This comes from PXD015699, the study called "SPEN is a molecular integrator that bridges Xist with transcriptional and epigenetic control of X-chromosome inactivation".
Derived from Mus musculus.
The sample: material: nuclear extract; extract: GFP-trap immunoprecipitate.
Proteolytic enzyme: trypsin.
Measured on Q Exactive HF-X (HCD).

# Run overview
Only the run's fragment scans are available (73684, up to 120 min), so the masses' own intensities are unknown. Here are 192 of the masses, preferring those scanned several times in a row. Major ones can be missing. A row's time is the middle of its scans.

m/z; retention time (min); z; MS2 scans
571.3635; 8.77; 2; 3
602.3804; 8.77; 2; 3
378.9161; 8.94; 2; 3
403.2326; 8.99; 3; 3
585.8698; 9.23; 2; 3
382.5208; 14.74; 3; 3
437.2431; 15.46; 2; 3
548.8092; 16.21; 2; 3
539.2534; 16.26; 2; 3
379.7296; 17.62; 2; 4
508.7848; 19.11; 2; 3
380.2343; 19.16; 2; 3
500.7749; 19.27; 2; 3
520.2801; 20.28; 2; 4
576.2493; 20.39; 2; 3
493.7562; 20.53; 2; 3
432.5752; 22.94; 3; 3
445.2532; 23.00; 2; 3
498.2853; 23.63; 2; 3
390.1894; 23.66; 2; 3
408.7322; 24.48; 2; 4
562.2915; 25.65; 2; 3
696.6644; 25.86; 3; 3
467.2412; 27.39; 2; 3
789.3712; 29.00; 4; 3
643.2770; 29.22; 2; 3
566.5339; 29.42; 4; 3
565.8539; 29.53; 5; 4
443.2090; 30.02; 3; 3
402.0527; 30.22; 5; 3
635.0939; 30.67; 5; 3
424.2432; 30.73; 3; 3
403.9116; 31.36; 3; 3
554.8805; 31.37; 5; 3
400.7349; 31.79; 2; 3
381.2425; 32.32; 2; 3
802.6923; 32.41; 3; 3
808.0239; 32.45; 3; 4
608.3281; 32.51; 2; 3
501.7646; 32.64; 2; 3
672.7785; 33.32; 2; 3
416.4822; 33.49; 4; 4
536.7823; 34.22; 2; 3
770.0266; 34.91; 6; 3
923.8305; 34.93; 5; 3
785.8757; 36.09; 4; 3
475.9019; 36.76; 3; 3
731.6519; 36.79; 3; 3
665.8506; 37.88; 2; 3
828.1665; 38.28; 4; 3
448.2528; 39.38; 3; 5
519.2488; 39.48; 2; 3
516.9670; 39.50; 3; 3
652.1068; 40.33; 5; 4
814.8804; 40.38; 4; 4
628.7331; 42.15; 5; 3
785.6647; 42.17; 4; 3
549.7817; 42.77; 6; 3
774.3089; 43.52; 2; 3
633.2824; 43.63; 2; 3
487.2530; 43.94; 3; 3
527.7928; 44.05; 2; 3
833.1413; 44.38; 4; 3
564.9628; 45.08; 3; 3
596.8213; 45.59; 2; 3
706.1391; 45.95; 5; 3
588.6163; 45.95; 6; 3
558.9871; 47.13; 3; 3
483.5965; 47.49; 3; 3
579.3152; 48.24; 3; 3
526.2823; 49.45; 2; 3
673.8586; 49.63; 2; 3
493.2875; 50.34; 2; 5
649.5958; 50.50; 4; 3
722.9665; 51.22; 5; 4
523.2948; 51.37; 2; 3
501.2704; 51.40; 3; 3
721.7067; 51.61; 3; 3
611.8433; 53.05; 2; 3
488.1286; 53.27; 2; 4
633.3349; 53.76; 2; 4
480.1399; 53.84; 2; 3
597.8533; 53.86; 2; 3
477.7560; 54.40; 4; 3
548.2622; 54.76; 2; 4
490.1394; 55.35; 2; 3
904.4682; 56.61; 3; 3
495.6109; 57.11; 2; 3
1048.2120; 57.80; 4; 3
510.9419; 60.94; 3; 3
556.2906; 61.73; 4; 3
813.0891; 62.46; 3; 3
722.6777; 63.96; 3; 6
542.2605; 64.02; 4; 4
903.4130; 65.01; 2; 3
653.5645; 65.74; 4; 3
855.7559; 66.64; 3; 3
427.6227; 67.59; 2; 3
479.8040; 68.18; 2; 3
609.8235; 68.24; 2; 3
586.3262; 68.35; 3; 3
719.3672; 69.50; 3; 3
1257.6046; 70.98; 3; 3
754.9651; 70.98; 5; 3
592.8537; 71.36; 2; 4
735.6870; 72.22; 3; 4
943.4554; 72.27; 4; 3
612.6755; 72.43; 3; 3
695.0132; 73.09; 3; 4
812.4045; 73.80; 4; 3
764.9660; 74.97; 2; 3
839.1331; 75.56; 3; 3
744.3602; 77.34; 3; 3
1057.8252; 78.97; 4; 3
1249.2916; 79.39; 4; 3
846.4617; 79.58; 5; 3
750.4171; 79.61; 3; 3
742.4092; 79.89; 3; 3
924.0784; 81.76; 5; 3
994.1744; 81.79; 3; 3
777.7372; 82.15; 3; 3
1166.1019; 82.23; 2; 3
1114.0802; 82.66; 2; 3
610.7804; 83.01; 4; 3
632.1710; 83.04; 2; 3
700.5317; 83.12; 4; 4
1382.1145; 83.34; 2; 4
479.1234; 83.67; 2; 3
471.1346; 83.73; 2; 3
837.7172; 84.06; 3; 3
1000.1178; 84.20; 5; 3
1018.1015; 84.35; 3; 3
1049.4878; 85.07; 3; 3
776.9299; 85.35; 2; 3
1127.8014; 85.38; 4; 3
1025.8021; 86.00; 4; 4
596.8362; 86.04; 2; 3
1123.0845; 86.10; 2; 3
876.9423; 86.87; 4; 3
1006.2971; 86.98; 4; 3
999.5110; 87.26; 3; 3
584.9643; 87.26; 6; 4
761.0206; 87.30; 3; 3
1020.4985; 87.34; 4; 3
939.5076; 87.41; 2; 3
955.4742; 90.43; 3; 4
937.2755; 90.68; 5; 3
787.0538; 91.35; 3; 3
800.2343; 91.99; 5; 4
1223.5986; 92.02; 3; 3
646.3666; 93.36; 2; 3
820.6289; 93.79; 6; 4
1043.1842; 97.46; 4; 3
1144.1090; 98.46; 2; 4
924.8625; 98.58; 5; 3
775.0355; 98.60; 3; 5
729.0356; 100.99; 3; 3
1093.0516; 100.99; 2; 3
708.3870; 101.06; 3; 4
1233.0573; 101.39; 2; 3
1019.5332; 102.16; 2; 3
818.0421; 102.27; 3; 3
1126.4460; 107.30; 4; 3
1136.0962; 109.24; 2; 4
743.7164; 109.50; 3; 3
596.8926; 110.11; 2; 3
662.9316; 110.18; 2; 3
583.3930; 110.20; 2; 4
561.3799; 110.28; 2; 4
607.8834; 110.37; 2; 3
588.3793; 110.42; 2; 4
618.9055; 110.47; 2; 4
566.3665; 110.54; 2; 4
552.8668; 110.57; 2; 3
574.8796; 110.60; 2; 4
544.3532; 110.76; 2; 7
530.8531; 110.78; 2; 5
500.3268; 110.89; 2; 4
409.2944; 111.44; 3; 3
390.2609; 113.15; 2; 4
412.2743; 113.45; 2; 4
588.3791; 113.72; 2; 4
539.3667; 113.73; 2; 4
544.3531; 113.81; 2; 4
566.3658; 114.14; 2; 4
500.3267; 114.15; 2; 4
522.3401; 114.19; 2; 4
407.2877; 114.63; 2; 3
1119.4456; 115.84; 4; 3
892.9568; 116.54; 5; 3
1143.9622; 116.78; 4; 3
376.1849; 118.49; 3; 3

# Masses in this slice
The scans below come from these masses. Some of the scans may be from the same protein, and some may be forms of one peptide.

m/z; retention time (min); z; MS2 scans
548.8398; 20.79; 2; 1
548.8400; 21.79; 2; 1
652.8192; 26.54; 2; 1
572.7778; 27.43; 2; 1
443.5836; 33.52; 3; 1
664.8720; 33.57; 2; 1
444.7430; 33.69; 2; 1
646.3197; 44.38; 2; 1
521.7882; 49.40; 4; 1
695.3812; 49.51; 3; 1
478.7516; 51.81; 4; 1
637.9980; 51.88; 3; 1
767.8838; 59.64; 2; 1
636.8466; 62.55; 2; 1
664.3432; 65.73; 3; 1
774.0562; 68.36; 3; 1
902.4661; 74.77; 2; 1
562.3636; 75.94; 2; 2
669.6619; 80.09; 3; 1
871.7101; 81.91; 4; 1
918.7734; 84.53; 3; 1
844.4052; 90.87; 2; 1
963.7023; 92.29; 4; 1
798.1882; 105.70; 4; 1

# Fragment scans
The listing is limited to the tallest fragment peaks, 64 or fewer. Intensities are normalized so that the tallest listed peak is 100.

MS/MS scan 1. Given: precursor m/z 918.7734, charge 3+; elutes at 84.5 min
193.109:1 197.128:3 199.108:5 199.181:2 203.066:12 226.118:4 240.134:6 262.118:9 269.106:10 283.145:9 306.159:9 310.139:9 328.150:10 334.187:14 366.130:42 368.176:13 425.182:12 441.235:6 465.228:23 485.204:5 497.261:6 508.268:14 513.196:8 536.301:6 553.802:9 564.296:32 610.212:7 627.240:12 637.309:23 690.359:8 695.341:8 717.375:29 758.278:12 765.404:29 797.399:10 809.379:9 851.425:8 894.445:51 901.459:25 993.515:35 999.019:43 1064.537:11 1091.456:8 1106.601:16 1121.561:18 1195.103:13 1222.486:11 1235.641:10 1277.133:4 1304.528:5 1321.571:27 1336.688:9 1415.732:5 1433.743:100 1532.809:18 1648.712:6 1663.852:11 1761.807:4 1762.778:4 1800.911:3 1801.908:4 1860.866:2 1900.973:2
Best hit: SDYFNMPVHMVPTELVEKEFWR 99%
From: Lysine-specific demethylase 5B (Kdm5b, Q80Y84) (or a close relative)
Identified fragments:
- int PV, 197.128
- int PT, 199.108
- b2, 203.066
- int FN, 262.118
- int HM, 269.106
- int PTE-18, 310.139
- int PTE, 328.150
- int PVH, 334.187
- b3, 366.130
- int VHM, 368.176
- int YFN, 425.182
- int PTEL, 441.235
- int MPVH, 465.228
- a4, 485.204
- y7^2, 497.261
- y3, 508.268
- b4, 513.196
- y8^2, 553.802
- int PVHMV, 564.296
- b5-17, 610.212
- b5, 627.240
- y4, 637.309
- y11^2, 717.375
- b6, 758.278
- y5, 765.404
- y20^3, 851.425
- y6, 894.445
- y7, 993.515
- y16^2, 999.019
- y17^2, 1064.537
- b9, 1091.456
- y8, 1106.601
- y18^2, 1121.561
- y19^2, 1195.103
- y9, 1235.641
- b11, 1321.571
- y10, 1336.688
- y11-18, 1415.732
- y11, 1433.743
- y12, 1532.809
- b14, 1648.712
- y13, 1663.852
- b15, 1761.807
- y14, 1800.911
- y14 M+1, 1801.908
- b16, 1860.866

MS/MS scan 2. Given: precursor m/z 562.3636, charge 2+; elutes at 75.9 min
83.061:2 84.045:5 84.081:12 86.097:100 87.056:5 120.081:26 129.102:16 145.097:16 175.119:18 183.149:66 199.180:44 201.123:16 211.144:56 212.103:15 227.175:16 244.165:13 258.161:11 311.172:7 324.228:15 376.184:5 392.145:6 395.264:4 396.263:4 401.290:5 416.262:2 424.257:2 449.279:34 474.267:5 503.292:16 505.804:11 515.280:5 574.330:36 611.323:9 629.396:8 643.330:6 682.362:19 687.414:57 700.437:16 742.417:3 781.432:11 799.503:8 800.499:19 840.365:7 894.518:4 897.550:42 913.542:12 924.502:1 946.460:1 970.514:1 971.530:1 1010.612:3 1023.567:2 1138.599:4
Best hit: ILPLLASLQR 99%
From: Lysine-specific demethylase 5B (Kdm5b, Q80Y84)
Identified fragments:
- imm Q-17, 84.045
- imm L/I, 86.097
- y1, 175.119
- int LP-28, 183.149
- a2, 199.180
- int SL, 201.123
- int LP, 211.144
- b2, 227.175
- b3, 324.228
- int PLLA, 395.264
- y3, 416.262
- y8^2, 449.279
- y4, 503.292
- y5, 574.330
- y6, 687.414
- y7, 800.499
- y8, 897.550

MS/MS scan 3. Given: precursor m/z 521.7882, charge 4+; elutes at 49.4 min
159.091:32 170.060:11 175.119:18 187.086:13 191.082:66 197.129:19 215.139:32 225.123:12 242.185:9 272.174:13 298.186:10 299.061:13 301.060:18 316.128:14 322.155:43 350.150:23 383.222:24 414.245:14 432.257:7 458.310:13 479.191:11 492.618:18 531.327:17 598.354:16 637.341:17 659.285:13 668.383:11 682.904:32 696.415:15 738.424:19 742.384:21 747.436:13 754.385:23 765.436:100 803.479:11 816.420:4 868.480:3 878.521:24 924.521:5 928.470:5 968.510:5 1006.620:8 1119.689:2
Best hit: YWELQGSTLKIPHVERK 99%
From: Lysine-specific demethylase 5B (Kdm5b, Q80Y84)
Identified fragments:
- imm W, 159.091
- int TL-18, 197.129
- int TL, 215.139
- int LK, 242.185
- int WE, 316.128
- a2, 322.155
- b2, 350.150
- y6^2, 383.222
- y3-18, 414.245
- y3, 432.257
- b3, 479.191
- y4, 531.327
- y5, 668.383
- y12^2, 682.904
- y13-17^2, 738.424
- y6, 765.436
- y14^2, 803.479
- y7, 878.521
- y8, 1006.620
- y9, 1119.689
Likely also present: RGLSPQDITHAVLR, 3+, precursor 521.63. Ions: y1 175.119, y4 458.310, y6 696.415, b7 754.385, y8 924.521, b9 968.510

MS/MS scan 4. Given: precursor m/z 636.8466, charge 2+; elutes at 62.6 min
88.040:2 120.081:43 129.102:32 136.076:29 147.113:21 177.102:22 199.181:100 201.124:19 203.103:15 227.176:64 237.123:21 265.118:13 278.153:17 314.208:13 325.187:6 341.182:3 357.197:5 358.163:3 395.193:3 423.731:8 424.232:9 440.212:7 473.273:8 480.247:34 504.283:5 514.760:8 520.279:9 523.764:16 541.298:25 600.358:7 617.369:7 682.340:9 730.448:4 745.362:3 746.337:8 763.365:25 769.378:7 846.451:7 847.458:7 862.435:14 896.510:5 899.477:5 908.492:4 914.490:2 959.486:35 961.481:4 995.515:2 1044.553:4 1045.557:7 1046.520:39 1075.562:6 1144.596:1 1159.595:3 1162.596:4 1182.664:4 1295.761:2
Best hit: LLSPVQDLEMK 99%
From: Lysine-specific demethylase 5B (Kdm5b, Q80Y84)
Identified fragments:
- imm D, 88.040
- y1-18, 129.102
- y1, 147.113
- a2, 199.181
- int LS, 201.124
- b2, 227.176
- y2, 278.153
- b3, 314.208
- int PVQ, 325.187
- int DLE, 358.163
- int PVQD, 440.212
- y8^2, 480.247
- y9-18^2, 514.760
- y4, 520.279
- y9^2, 523.764
- int PVQDLE, 682.340
- y6-18, 745.362
- y6-17, 746.337
- y6, 763.365
- y7, 862.435
- y8, 959.486
- y9, 1046.520
- y10, 1159.595

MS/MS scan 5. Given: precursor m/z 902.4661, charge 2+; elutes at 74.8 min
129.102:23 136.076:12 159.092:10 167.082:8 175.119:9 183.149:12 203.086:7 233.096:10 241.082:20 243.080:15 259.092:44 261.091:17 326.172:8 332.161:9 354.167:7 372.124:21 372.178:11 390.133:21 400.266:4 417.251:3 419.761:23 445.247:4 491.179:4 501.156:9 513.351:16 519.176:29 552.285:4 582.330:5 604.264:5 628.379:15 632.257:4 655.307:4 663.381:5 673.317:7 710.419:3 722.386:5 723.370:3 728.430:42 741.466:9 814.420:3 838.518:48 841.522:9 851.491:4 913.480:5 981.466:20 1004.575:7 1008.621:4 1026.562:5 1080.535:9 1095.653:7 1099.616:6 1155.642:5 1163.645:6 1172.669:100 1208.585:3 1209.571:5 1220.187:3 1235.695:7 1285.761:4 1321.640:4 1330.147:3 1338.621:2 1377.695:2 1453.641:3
Best hit: EMEEIPAYLPNGTVLK 90%
From: Lysine-specific demethylase 5B (Kdm5b, Q80Y84)
Identified fragments:
- y1-18, 129.102
- imm Y, 136.076
- a2, 233.096
- int EE-18, 241.082
- b2-18, 243.080
- int EE, 259.092
- b2, 261.091
- int PAY, 332.161
- int EEI-18, 354.167
- b3-18, 372.124
- int EEI, 372.178
- b3, 390.133
- int IPAY, 445.247
- a4, 491.179
- b4, 519.176
- a5, 604.264
- b5, 632.257
- y7-18, 710.419
- y7, 728.430
- y8, 841.522
- y9, 1004.575
- y11-17, 1155.642
- y11, 1172.669
- y12, 1285.761
Likely also present: AEKENTPSEANLQEEEVRTLFVSGLPLDIKPR, 4+, precursor 903.22. Ions: y1 175.119, y3 400.266, y4 513.351, y5 628.379, b6 673.317, y6 741.466, y7 838.518, y9 1008.621, y10 1095.653

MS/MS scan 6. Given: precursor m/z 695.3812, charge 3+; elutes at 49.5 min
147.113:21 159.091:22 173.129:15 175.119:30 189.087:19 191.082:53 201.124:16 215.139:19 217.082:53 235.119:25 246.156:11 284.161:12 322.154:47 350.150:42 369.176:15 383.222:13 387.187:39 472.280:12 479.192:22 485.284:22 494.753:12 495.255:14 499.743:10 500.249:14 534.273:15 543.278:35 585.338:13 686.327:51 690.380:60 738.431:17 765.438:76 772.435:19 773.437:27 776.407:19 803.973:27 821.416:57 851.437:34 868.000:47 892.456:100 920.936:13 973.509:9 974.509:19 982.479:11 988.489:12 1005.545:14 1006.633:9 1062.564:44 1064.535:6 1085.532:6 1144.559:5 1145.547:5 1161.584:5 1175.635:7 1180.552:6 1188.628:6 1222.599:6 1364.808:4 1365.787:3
Same neutral mass as scan 3, in a different charge state and at about the same time. Shared peaks include scan 3's b2, b3, y6 and y6^2.
Best hit: YWELQGSTLKIPHVERK 90%
From: Lysine-specific demethylase 5B (Kdm5b, Q80Y84)
Identified fragments:
- y1, 147.113
- imm W, 159.091
- a2, 322.154
- b2, 350.150
- y6^2, 383.222
- b3, 479.192
- y13-17^2, 738.431
- y6, 765.438
- y15^2, 868.000
- y12, 1364.808
Likely also present: SEIGIAMGSGTAVAK, 2+, precursor 696.36. Ions: b2 217.082, b4 387.187, y8 690.380, y9 821.416, y10 892.456, y11 1005.545, y12 1062.564

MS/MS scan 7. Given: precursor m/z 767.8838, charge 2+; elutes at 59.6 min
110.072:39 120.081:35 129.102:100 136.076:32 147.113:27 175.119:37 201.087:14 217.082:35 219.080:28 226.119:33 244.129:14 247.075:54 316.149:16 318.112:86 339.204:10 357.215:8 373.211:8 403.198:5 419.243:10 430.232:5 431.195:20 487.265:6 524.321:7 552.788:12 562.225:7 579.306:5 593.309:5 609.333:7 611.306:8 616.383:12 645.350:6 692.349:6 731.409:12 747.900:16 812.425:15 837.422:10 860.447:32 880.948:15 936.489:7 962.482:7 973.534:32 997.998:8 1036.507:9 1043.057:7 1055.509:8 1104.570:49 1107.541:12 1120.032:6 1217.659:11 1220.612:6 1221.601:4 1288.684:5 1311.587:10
Best hit: DMAIMIEDEKALR 99%
From: Lysine-specific demethylase 5B (Kdm5b, Q80Y84)
Identified fragments:
- y1, 175.119
- a2, 219.080
- b2, 247.075
- b3, 318.112
- a4, 403.198
- b4, 431.195
- y8^2, 487.265
- y9^2, 552.788
- y10^2, 609.333
- y5, 616.383
- y6, 731.409
- y7, 860.447
- y8, 973.534
- y9, 1104.570
- y10, 1217.659
- y11, 1288.684

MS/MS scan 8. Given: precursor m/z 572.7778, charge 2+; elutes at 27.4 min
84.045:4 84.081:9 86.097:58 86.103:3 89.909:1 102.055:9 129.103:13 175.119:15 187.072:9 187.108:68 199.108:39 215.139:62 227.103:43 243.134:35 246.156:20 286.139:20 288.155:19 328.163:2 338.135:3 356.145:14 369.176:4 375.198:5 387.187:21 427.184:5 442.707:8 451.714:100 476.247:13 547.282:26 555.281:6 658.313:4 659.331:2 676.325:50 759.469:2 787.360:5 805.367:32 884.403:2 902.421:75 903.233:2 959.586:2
Best hit: IEPEEATEAR 99%
From: Lysine-specific demethylase 5B (Kdm5b, Q80Y84)
Identified fragments:
- imm E-18, 84.045
- imm L/I, 86.097
- imm E, 102.055
- y1, 175.119
- int EP-28, 199.108
- a2, 215.139
- int EP, 227.103
- b2, 243.134
- y2, 246.156
- int EPE-18, 338.135
- int EPE, 356.145
- y3, 375.198
- int PEEA, 427.184
- y8-18^2, 442.707
- y8^2, 451.714
- y4, 476.247
- y5, 547.282
- y6-18, 658.313
- y6, 676.325
- y7-18, 787.360
- y7, 805.367
- y8-18, 884.403
- y8, 902.421

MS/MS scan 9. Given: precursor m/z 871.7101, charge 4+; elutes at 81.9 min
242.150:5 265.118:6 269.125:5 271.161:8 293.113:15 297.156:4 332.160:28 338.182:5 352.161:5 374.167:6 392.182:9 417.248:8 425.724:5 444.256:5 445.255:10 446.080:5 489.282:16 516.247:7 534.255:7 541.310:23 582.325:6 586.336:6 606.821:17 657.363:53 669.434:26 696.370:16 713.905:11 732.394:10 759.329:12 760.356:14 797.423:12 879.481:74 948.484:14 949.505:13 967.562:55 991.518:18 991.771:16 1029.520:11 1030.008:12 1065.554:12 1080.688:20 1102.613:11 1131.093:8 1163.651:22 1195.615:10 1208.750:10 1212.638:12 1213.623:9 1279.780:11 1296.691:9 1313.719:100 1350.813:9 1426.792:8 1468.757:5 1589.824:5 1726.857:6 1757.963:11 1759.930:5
Best hit: HSLSSLATAVKEMEEIPAYLPNGTVLKDSVQR 90%
From: Lysine-specific demethylase 5B (Kdm5b, Q80Y84)
Identified fragments:
- int PNG, 269.125
- int PAY, 332.160
- b3, 338.182
- b9-18^2, 425.724
- y4, 489.282
- int PNGTVL, 582.325
- y12^2, 657.363
- b7, 696.370
- y13^2, 713.905
- y6, 732.394
- b8, 797.423
- y16^2, 879.481
- b10-18, 949.505
- y27^3, 991.518
- b19^2, 1029.520
- y10, 1102.613
- y12-17, 1296.691
- y12, 1313.719
- y13, 1426.792
- b16, 1726.857
- y16, 1757.963

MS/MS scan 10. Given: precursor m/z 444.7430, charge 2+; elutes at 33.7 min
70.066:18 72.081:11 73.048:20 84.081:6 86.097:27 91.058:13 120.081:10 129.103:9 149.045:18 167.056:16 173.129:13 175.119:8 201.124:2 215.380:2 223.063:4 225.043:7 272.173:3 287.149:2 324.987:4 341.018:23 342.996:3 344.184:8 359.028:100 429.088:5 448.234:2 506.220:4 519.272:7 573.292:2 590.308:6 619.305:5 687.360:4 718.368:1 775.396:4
Best hit: LGVIDSER 95%
From: Lysine-specific demethylase 5B (Kdm5b, Q80Y84)
Identified fragments:
- imm V, 72.081
- imm L/I, 86.097
- y1, 175.119
- y4, 506.220
- y5, 619.305
- y6, 718.368
- y7, 775.396

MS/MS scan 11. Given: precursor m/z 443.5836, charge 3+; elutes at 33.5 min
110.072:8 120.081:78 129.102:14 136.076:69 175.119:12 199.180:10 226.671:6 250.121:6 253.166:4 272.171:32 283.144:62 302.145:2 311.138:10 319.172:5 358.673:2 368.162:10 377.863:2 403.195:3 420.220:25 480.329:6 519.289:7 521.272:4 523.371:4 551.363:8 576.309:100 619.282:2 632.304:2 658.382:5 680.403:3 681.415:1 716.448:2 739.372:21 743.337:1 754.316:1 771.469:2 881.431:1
Best hit: IRPIAEQTGICK 90%
From: Lysine-specific demethylase 5B (Kdm5b, Q80Y84)
Identified fragments:
- y1-18, 129.102
- b3-18^2, 175.119
- y2, 250.121
- b2-17, 253.166
- y4-17, 403.195
- y4, 420.220
- b4, 480.329
- y5, 521.272
- a5, 523.371
- b5, 551.363
- y6-17, 632.304
- b6, 680.403
Likely also present: FYGVTGSR, 2+, precursor 443.72. Ions: b2 311.138, y3 319.172, y5 519.289, y6 576.309, y7 739.372

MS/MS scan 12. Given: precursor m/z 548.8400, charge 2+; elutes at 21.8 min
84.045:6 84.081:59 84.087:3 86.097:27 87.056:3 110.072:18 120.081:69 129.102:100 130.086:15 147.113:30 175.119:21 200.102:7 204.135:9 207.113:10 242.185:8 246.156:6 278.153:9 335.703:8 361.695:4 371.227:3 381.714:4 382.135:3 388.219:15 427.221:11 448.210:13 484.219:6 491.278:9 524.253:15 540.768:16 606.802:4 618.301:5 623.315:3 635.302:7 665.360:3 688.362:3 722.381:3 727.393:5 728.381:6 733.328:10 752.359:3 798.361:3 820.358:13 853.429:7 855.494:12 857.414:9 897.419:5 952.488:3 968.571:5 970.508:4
Best hit: KLKEPLPSGK 99%
From: Lysine-specific demethylase 5B (Kdm5b, Q80Y84)
Identified fragments:
- imm E-18, 84.045
- imm K-17, 84.081
- imm L/I, 86.097
- y1-18, 129.102
- y1-17, 130.086
- y1, 147.113
- y2, 204.135
- b2, 242.185
- y4, 388.219
- y7, 727.393
- y8, 855.494
- y9, 968.571
Likely also present: KIEHDVVMK, 2+, precursor 549.80. Ions: y2 278.153, b3 371.227, b5 623.315, b6 722.381, y6 728.381, y7 857.414, b8 952.488, y8 970.508

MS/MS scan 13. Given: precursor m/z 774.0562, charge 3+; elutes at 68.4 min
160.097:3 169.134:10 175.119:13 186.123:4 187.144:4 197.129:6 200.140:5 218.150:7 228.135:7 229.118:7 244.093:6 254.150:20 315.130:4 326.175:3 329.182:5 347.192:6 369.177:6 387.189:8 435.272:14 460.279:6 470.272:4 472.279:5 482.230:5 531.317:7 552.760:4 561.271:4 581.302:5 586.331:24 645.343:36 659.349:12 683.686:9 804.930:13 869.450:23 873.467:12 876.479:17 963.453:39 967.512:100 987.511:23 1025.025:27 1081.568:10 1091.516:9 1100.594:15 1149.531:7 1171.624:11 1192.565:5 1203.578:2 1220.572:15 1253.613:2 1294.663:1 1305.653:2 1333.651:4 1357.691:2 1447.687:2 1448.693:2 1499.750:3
Best hit: LRAESYNEWALNVNEALEAK 99%
From: Lysine-specific demethylase 5B (Kdm5b, Q80Y84)
Identified fragments:
- y2-18, 200.140
- y2, 218.150
- int NEA, 315.130
- y3-18, 329.182
- y3, 347.192
- y4, 460.279
- b4, 470.272
- b8^2, 482.230
- y5, 531.317
- y8, 873.467
- b8, 963.453
- y9, 987.511
- y10, 1100.594
- b9, 1149.531
- y11, 1171.624
- b10, 1220.572
- a11, 1305.653
- b11, 1333.651
- b12, 1447.687
- b12 M+1, 1448.693

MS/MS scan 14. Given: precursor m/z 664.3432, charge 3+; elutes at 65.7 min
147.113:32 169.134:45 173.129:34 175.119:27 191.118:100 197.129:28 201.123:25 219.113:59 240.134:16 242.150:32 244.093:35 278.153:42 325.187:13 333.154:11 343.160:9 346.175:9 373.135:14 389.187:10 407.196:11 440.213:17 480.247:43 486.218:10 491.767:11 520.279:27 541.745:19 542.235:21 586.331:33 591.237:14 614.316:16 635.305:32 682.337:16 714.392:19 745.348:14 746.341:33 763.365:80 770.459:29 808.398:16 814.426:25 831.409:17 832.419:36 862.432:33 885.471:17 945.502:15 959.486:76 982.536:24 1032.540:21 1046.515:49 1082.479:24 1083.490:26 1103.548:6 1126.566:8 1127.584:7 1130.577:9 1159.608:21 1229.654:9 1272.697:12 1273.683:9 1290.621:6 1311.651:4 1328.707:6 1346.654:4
Compared with scan 4, this peptide measures about 718.33 Da heavier. Recurring here: that scan's y2, y4, y6, y7, y8, y8^2, y9 and y10. Moved by the same mass: scan 4's b2 to 945.502 (b8 here), b3 to 1032.540 (b9 here).
Best hit: FANEEKLLSPVQDLEMK 99%
From: Lysine-specific demethylase 5B (Kdm5b, Q80Y84)
Identified fragments:
- y1, 147.113
- int PV-28, 169.134
- int LS-28, 173.129
- a2, 191.118
- int PV, 197.129
- int LS, 201.123
- b2, 219.113
- int NE, 244.093
- y2, 278.153
- int PVQ, 325.187
- b3, 333.154
- int VQD, 343.160
- int NEE, 373.135
- y3-18, 389.187
- y3, 407.196
- int PVQD, 440.213
- y8^2, 480.247
- int QDLE, 486.218
- y4, 520.279
- b5, 591.237
- y5, 635.305
- int PVQDLE, 682.337
- y6-18, 745.348
- y6-17, 746.341
- y6, 763.365
- b7, 832.419
- y7, 862.432
- b8, 945.502
- y8, 959.486
- b9, 1032.540
- y9, 1046.515
- y10, 1159.608
- y11, 1272.697

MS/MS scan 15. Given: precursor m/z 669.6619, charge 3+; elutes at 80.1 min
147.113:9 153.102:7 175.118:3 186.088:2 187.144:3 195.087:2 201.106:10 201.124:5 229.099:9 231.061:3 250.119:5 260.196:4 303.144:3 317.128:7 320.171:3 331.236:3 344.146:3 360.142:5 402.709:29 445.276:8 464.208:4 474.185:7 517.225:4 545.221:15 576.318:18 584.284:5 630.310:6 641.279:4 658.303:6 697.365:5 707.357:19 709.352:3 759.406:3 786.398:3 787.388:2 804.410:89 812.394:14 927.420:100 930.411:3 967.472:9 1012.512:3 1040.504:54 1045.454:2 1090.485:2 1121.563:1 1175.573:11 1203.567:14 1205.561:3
Best hit: YRYTLDDLYPMMNALK 99%
From: Lysine-specific demethylase 5B (Kdm5b, Q80Y84)
Identified fragments:
- y1, 147.113
- int NA, 186.088
- int PM-28, 201.106
- int PM, 229.099
- int DD, 231.061
- y2, 260.196
- b2-17, 303.144
- int MNA, 317.128
- b2, 320.171
- y3, 331.236
- int LDD, 344.146
- int PMM, 360.142
- y7^2, 402.709
- y4, 445.276
- int PMMN, 474.185
- int PMMNA, 545.221
- y5, 576.318
- b4, 584.284
- int PMMNAL, 658.303
- b5, 697.365
- y6, 707.357
- y7-17, 787.388
- y7, 804.410
- b6, 812.394
- b7, 927.420
- y8, 967.472
- a8, 1012.512
- b8, 1040.504
- a9, 1175.573
- b9, 1203.567

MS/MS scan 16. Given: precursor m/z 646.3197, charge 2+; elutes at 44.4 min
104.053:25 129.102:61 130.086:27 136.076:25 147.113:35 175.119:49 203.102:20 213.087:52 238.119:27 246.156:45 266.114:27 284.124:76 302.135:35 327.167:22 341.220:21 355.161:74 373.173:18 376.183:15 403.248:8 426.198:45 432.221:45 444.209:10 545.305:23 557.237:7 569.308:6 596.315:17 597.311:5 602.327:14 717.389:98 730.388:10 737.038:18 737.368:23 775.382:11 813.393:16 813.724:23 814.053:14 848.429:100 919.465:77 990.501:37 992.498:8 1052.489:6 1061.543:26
Best hit: ETAAAMATLGEAR 99%
From: Lysine-specific demethylase 5B (Kdm5b, Q80Y84)
Identified fragments:
- imm M, 104.053
- y1, 175.119
- a2, 203.102
- b2-18, 213.087
- y2, 246.156
- b3-18, 284.124
- b3, 302.135
- b4-18, 355.161
- b4, 373.173
- b5-18, 426.198
- y4, 432.221
- b5, 444.209
- y5, 545.305
- b6-18, 557.237
- y7, 717.389
- y8, 848.429
- y9, 919.465
- y10, 990.501
- y11, 1061.543

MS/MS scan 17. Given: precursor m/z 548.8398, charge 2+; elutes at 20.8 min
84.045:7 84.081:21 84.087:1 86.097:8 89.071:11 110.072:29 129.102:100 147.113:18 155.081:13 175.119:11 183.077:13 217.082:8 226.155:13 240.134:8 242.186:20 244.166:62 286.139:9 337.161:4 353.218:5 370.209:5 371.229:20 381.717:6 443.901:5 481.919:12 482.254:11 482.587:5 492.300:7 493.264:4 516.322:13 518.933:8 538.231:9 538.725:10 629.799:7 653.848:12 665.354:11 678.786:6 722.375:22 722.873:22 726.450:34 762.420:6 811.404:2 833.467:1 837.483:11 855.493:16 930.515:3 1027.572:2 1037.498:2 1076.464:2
Best hit: LKEPLPSGKK 99%
From: Lysine-specific demethylase 5B (Kdm5b, Q80Y84)
Identified fragments:
- imm E-18, 84.045
- imm K-17, 84.081
- imm L/I, 86.097
- y1-18, 129.102
- y1, 147.113
- b2, 242.186
- b3-18, 353.218
- int PSGK, 370.209
- b3, 371.229
- y9^2, 492.300
- y7, 726.450
- y8-18, 837.483
- y8, 855.493

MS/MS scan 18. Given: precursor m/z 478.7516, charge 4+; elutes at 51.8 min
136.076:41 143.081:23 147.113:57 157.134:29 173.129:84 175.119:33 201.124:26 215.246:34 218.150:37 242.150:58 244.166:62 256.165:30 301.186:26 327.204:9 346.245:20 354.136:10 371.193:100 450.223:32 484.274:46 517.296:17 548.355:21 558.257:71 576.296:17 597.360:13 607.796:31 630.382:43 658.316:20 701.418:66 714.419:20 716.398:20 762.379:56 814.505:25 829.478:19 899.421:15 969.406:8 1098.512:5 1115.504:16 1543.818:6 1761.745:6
Best hit: LQELLTVSEHWDDKAK 99%
From: Lysine-specific demethylase 5B (Kdm5b, Q80Y84)
Identified fragments:
- y1, 147.113
- y2-17, 201.124
- y2, 218.150
- b2, 242.150
- y3, 346.245
- b3, 371.193
- y7^2, 450.223
- b4, 484.274
- y9^2, 558.257
- y5, 576.296
- b5, 597.360
- y10^2, 607.796
- y11^2, 658.316
- y6, 762.379
- y9, 1115.504

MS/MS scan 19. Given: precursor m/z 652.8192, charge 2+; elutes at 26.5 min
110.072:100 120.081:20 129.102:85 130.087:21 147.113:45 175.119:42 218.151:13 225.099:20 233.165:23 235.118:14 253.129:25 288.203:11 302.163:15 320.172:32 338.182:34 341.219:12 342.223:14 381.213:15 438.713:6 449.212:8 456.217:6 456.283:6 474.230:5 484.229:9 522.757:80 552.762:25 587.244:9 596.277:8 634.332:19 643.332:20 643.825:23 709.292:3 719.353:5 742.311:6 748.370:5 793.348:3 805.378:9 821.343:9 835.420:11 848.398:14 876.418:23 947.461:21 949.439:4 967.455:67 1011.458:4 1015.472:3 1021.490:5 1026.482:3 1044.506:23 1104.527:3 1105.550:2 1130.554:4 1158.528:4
Best hit: LSHPKDMDSFK 99%
From: Lysine-specific demethylase 5B (Kdm5b, Q80Y84)
Identified fragments:
- imm H, 110.072
- imm F, 120.081
- y1-18, 129.102
- y1-17, 130.087
- y1, 147.113
- int SH, 225.099
- int HP, 235.118
- b3-18, 320.172
- b3, 338.182
- y3, 381.213
- y8^2, 484.229
- y9^2, 552.762
- y10^2, 596.277
- y6, 742.311
- y8-18, 949.439
- y8, 967.455
- b9, 1011.458
- b10, 1158.528

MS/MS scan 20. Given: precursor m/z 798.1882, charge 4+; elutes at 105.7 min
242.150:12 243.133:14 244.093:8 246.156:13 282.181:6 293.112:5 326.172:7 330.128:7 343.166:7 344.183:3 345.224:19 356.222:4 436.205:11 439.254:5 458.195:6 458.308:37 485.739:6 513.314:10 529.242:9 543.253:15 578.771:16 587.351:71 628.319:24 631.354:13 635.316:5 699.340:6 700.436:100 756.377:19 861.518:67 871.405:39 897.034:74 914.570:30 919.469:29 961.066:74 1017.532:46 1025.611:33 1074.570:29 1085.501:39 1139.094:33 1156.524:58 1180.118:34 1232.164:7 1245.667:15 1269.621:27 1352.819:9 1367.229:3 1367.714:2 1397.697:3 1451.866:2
Best hit: ARDWVQDVDALQAGGRVPVLETLIELVAR 99%
From: Lysine-specific demethylase 5B (Kdm5b, Q80Y84)
Identified fragments:
- int LQ, 242.150
- int LE, 243.133
- int QD, 244.093
- y2, 246.156
- int LET-18, 326.172
- int DVD, 330.128
- int LET, 344.183
- y3, 345.224
- b7^2, 436.205
- int PVLE, 439.254
- y4, 458.308
- b8^2, 485.739
- int DWVQ, 529.242
- b9^2, 543.253
- b10^2, 578.771
- y5, 587.351
- b5, 628.319
- b11^2, 635.316
- b12^2, 699.340
- y6, 700.436
- b6, 756.377
- y16^2, 861.518
- b7, 871.405
- y17^2, 897.034
- y8, 914.570
- b17^2, 919.469
- y18^2, 961.066
- b19^2, 1017.532
- y9-18, 1025.611
- b9, 1085.501
- b10, 1156.524
- b22-18^2, 1180.118
- b23^2, 1245.667
- b11, 1269.621
- y12, 1352.819
- b12, 1397.697
- y13, 1451.866

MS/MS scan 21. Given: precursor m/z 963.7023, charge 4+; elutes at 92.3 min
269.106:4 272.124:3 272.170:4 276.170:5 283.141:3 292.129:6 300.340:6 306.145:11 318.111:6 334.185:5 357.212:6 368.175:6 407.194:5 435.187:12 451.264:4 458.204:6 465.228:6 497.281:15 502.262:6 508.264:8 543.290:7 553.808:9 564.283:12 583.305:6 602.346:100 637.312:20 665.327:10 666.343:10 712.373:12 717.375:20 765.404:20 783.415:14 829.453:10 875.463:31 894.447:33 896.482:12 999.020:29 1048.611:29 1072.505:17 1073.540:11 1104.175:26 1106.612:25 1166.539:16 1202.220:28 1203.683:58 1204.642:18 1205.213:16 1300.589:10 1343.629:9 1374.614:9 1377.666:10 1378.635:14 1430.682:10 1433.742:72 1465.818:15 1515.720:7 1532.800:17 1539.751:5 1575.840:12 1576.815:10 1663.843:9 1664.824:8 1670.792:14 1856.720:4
Relative to scan 1, the neutral mass is about 1097.48 Da heavier. The peaks in common include scan 1's y6, y8, y8^2, y11, y11^2, y12, y13 and y16^2.
Best hit: TFGEMADAFKSDYFNMPVHMVPTELVEKEFWR 90%
From: Lysine-specific demethylase 5B (Kdm5b, Q80Y84)
Identified fragments:
- b3, 306.145
- int GEM, 318.111
- int PVH, 334.185
- int VEK, 357.212
- int VHM, 368.175
- a4, 407.194
- b4, 435.187
- int MPVH, 465.228
- y3, 508.264
- y8^2, 553.808
- y4, 637.312
- y16^3, 666.343
- y11^2, 717.375
- y5, 765.404
- y6, 894.447
- y16^2, 999.020
- b28^3, 1072.505
- y8, 1106.612
- b23-17^2, 1300.589
- y22^2, 1377.666
- y11, 1433.742
- y12, 1532.800
- y13, 1663.843

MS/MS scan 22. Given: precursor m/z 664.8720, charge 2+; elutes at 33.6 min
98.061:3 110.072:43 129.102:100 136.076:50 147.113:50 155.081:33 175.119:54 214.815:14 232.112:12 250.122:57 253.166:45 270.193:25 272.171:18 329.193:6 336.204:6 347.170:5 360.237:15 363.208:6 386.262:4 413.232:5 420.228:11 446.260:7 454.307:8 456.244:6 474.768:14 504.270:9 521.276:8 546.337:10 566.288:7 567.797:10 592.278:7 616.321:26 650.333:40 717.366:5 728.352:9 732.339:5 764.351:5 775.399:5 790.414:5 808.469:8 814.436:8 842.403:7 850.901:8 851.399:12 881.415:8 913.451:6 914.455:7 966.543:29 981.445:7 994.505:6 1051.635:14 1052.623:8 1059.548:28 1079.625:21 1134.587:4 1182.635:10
The same neutral mass as scan 11, in a different charge state and at about the same time. Shared peaks include that scan's y2, y4 and y5.
Best hit: IRPIAEQTGICK 99%
From: Lysine-specific demethylase 5B (Kdm5b, Q80Y84)
Identified fragments:
- y1-18, 129.102
- y1, 147.113
- y2-18, 232.112
- y2, 250.122
- b2-17, 253.166
- b2, 270.193
- y3, 363.208
- y4, 420.228
- b8-18^2, 446.260
- b9-18^2, 474.768
- y5, 521.276
- b7, 808.469
- b9, 966.543
- a10, 1051.635
- y10, 1059.548
- b10, 1079.625
- b11, 1182.635

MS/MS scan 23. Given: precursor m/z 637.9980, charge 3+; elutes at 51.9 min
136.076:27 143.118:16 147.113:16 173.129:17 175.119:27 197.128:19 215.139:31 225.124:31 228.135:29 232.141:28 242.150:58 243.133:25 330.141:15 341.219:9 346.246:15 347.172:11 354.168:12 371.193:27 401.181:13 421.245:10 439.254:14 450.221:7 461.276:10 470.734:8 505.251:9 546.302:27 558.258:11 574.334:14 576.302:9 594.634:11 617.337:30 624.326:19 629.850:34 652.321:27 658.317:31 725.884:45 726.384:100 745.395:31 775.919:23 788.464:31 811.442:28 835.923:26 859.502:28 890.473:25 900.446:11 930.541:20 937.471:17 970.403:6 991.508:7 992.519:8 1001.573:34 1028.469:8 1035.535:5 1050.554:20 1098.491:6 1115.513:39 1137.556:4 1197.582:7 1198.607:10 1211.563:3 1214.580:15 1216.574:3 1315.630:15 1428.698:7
The same neutral mass as scan 18, at another charge and at about the same time. Recurring here: scan 18's b3, y1, y3, y5, y7^2, y9, y9^2 and y11^2.
Best hit: LQELLTVSEHWDDKAK 99%
From: Lysine-specific demethylase 5B (Kdm5b, Q80Y84)
Identified fragments:
- y1, 147.113
- b2-17, 225.124
- b2, 242.150
- y3, 346.246
- b3-17, 354.168
- b3, 371.193
- y7^2, 450.221
- y4, 461.276
- y9^2, 558.258
- y5, 576.302
- y11^2, 658.317
- y14^2, 835.923
- y9-17, 1098.491
- y9, 1115.513
- y10, 1214.580
- y11, 1315.630
Likely also present: QFAAATIQTIGR, 2+, precursor 638.85. Ions: y1 175.119, y2 232.141, b3 347.172, y5 574.334, y7 788.464, y8 859.502, y9 930.541, y10 1001.573

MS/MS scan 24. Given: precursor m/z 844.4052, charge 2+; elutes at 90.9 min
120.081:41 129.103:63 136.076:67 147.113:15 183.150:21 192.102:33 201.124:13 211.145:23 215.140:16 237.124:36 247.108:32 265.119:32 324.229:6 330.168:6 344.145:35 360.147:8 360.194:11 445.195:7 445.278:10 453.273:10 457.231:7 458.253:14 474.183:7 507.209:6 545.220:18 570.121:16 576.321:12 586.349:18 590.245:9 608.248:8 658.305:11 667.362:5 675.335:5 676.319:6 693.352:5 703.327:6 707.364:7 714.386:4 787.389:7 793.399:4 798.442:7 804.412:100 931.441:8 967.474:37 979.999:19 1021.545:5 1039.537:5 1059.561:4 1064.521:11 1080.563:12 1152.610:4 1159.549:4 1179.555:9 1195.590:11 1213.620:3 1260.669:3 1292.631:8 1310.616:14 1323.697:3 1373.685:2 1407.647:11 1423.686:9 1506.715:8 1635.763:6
Compared with scan 15, the neutral mass is about 319.17 Da lighter. The peaks in common include that scan's y1, y4, y5, y6, y7 and y8. Moved by the same mass: that scan's b4 to 265.119 (b2 here).
Best hit: YTLDDLYPMMNALK 99%
From: Lysine-specific demethylase 5B (Kdm5b, Q80Y84)
Identified fragments:
- y1-18, 129.103
- imm Y, 136.076
- y1, 147.113
- int TL, 215.140
- a2, 237.124
- b2-18, 247.108
- b2, 265.119
- int TLD, 330.168
- int LDD, 344.145
- b3-18, 360.194
- int TLDD, 445.195
- y4, 445.278
- int LDDL, 457.231
- int PMMN, 474.183
- int DDLY, 507.209
- int PMMNA, 545.220
- y5, 576.321
- b5-18, 590.245
- int PMMNAL, 658.305
- b6-18, 703.327
- y6, 707.364
- y7-17, 787.389
- y7, 804.412
- y8, 967.474
- y9, 1080.563
- y10, 1195.590
- y11, 1310.616
- y12, 1423.686

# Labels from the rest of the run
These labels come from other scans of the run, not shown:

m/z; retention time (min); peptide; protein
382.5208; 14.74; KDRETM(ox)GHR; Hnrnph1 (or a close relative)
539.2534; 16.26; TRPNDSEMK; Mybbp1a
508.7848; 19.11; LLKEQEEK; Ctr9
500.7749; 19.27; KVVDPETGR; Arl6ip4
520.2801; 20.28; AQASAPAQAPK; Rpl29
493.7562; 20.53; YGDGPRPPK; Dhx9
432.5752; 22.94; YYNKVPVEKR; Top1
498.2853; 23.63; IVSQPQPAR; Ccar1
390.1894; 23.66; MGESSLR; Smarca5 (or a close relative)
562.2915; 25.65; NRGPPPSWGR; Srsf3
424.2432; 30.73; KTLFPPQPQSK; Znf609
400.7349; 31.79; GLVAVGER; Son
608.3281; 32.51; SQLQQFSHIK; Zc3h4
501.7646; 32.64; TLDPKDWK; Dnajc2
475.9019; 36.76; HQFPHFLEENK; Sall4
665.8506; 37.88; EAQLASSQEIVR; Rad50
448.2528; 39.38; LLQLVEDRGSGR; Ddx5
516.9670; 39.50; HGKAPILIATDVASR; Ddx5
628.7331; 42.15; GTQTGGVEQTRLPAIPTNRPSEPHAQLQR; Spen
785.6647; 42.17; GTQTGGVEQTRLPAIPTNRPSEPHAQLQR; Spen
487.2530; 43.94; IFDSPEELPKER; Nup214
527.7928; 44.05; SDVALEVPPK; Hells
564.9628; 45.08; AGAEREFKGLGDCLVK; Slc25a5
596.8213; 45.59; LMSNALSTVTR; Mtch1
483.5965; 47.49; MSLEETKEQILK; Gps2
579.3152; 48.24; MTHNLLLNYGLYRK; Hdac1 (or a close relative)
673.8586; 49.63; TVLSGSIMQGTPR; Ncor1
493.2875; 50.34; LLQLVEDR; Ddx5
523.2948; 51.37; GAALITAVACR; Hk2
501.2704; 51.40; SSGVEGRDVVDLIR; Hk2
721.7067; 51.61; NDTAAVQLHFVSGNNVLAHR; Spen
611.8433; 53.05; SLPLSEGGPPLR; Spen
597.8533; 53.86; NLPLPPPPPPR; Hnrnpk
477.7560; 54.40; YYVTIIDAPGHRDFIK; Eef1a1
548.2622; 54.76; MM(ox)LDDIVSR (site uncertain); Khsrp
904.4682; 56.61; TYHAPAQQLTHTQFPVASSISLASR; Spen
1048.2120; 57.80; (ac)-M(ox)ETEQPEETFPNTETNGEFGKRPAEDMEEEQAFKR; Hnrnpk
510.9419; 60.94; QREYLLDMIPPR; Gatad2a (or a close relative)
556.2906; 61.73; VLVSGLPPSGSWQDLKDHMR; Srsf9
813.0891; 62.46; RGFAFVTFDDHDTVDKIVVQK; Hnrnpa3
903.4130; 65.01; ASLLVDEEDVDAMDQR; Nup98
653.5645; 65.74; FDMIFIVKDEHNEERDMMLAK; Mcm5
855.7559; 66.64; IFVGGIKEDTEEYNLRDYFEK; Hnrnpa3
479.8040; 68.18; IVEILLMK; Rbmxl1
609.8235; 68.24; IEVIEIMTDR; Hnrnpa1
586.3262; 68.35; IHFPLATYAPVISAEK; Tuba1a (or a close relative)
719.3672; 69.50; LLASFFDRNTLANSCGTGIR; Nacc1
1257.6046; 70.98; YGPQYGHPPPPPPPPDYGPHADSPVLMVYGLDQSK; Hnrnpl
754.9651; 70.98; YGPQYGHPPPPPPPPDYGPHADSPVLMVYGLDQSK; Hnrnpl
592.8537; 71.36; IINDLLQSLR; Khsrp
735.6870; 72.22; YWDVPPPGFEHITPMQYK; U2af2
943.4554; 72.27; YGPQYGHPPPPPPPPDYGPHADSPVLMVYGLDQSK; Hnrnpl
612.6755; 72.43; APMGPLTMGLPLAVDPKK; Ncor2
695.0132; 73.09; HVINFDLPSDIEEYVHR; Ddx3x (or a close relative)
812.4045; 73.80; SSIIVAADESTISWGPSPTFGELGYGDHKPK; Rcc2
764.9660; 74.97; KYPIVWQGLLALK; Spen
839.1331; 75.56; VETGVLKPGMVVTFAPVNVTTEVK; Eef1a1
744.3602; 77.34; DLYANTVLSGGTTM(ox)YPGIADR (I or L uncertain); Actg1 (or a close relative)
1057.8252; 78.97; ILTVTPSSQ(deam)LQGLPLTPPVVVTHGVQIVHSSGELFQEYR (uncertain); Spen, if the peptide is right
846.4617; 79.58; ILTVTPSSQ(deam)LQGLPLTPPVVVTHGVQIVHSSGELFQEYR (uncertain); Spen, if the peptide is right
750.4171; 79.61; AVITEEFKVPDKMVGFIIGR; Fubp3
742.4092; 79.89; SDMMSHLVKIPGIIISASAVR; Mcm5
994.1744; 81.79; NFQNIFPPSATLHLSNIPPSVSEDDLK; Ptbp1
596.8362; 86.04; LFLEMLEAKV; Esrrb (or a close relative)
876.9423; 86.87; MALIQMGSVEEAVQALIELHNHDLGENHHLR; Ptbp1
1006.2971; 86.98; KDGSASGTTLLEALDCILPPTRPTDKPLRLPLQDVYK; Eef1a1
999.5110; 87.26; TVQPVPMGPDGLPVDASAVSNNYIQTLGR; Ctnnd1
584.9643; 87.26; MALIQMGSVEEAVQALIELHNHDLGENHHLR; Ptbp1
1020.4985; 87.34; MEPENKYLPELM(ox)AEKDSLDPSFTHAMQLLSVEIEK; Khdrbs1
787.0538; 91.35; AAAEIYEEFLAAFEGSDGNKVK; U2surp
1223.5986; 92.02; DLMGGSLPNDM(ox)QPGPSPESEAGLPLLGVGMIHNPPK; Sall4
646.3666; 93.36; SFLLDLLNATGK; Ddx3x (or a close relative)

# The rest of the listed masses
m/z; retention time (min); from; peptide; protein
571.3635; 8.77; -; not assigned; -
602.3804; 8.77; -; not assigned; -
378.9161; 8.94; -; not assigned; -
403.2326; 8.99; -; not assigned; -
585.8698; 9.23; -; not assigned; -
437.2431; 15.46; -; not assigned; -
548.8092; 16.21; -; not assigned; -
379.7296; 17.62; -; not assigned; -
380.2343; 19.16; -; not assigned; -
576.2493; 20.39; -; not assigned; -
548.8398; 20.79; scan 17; LKEPLPSGKK; Kdm5b
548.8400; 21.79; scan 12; KLKEPLPSGK; Kdm5b
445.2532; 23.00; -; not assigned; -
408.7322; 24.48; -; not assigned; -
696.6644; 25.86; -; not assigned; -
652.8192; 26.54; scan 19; LSHPKDMDSFK; Kdm5b
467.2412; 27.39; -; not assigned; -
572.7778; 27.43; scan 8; IEPEEATEAR; Kdm5b
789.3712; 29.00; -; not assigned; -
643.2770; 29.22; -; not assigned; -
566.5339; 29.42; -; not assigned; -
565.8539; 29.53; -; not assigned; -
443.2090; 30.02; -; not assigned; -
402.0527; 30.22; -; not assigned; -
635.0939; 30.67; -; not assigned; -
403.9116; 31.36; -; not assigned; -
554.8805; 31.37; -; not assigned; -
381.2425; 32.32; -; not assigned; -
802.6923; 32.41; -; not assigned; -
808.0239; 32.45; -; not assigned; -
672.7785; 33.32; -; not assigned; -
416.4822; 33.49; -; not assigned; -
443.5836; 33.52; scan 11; IRPIAEQTGICK; Kdm5b
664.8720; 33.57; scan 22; IRPIAEQTGICK; Kdm5b
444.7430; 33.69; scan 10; LGVIDSER; Kdm5b
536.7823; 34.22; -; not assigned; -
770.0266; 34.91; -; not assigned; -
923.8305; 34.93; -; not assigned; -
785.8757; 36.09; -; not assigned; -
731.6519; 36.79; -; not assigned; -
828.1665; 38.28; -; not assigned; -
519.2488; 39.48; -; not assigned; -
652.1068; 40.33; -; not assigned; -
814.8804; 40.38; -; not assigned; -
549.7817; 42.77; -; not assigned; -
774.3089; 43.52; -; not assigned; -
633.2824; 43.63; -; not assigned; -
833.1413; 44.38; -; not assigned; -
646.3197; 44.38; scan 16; ETAAAMATLGEAR; Kdm5b
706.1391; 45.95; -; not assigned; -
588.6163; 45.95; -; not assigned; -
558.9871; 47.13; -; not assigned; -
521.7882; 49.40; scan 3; YWELQGSTLKIPHVERK; Kdm5b
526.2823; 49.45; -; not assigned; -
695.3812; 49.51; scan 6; YWELQGSTLKIPHVERK; Kdm5b
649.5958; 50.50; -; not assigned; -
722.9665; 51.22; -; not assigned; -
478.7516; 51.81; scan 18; LQELLTVSEHWDDKAK; Kdm5b
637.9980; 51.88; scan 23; LQELLTVSEHWDDKAK; Kdm5b
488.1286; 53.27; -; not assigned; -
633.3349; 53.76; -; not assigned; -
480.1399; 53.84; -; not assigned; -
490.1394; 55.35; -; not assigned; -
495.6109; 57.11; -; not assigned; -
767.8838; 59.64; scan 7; DMAIMIEDEKALR; Kdm5b
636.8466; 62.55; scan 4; LLSPVQDLEMK; Kdm5b
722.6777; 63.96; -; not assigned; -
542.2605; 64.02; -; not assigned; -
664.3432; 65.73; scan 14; FANEEKLLSPVQDLEMK; Kdm5b
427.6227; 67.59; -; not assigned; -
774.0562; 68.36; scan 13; LRAESYNEWALNVNEALEAK; Kdm5b
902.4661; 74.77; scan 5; EMEEIPAYLPNGTVLK; Kdm5b
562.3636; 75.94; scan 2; ILPLLASLQR; Kdm5b
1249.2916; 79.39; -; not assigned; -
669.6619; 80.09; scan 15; YRYTLDDLYPMMNALK; Kdm5b
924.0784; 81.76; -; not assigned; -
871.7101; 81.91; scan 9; HSLSSLATAVKEMEEIPAYLPNGTVLKDSVQR; Kdm5b
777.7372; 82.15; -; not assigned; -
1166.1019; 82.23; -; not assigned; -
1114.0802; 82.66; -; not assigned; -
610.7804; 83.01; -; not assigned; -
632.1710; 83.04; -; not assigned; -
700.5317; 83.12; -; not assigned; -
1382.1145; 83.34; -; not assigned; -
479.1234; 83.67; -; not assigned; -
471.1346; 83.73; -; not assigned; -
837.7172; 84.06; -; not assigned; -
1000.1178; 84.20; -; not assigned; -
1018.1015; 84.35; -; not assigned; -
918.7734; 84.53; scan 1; SDYFNMPVHMVPTELVEKEFWR; Kdm5b (or a close relative)
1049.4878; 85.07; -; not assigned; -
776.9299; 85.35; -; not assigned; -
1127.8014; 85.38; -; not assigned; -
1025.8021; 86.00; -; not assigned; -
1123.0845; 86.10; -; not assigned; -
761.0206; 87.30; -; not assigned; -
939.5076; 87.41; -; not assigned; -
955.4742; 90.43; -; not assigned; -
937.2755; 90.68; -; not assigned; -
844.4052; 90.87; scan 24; YTLDDLYPMMNALK; Kdm5b
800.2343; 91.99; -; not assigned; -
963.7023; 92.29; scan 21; TFGEMADAFKSDYFNMPVHMVPTELVEKEFWR; Kdm5b
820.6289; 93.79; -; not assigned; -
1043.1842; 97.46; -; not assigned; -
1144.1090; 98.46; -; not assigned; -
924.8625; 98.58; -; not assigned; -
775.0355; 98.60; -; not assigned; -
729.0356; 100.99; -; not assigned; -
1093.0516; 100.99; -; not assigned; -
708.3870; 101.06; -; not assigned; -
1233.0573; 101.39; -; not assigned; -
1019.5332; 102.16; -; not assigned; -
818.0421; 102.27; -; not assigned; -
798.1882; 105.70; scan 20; ARDWVQDVDALQAGGRVPVLETLIELVAR; Kdm5b
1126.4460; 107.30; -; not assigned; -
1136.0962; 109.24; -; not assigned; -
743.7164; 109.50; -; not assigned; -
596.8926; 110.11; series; likely an ethoxylated polymer, one of a series with steps of C2H4O; -
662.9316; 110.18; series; likely an ethoxylated polymer, one of a series with steps of C2H4O; -
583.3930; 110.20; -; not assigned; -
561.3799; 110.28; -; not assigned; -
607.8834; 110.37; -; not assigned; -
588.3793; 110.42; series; likely an ethoxylated polymer, one of a series with steps of C2H4O; -
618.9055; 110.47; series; likely an ethoxylated polymer, one of a series with steps of C2H4O; -
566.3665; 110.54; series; likely an ethoxylated polymer, one of a series with steps of C2H4O; -
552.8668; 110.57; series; likely an ethoxylated polymer, one of a series with steps of C2H4O; -
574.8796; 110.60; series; likely an ethoxylated polymer, one of a series with steps of C2H4O; -
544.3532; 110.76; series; likely an ethoxylated polymer, one of a series with steps of C2H4O; -
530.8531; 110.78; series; likely an ethoxylated polymer, one of a series with steps of C2H4O; -
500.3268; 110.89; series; likely an ethoxylated polymer, one of a series with steps of C2H4O; -
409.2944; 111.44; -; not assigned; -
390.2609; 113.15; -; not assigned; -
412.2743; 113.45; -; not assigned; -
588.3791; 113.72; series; likely an ethoxylated polymer, one of a series with steps of C2H4O; -
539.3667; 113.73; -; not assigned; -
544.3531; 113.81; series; likely an ethoxylated polymer, one of a series with steps of C2H4O; -
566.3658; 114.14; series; likely an ethoxylated polymer, one of a series with steps of C2H4O; -
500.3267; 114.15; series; likely an ethoxylated polymer, one of a series with steps of C2H4O; -
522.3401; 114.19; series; likely an ethoxylated polymer, one of a series with steps of C2H4O; -
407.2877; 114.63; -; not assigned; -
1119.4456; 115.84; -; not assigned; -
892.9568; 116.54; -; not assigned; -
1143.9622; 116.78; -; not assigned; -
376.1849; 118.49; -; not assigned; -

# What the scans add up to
- Scans 1, 2, 3, 4, 5, 6, 7, 8, 9, 10, 11, 12, 13, 14, 15, 16, 17, 18, 19, 20, 21, 22, 23 and 24: 21 peptides of Lysine-specific demethylase 5B (Kdm5b, Q80Y84). These scans cover residues 52-63, 110-126, 243-252, 381-412, 654-666, 672-679, 734-769, 961-976, 985-1045, 1107-1117, 1137-1149, 1161-1177, 1232-1241 and 1440-1450 of its 1544 residues. 1 of the peptides could also come from a close relative.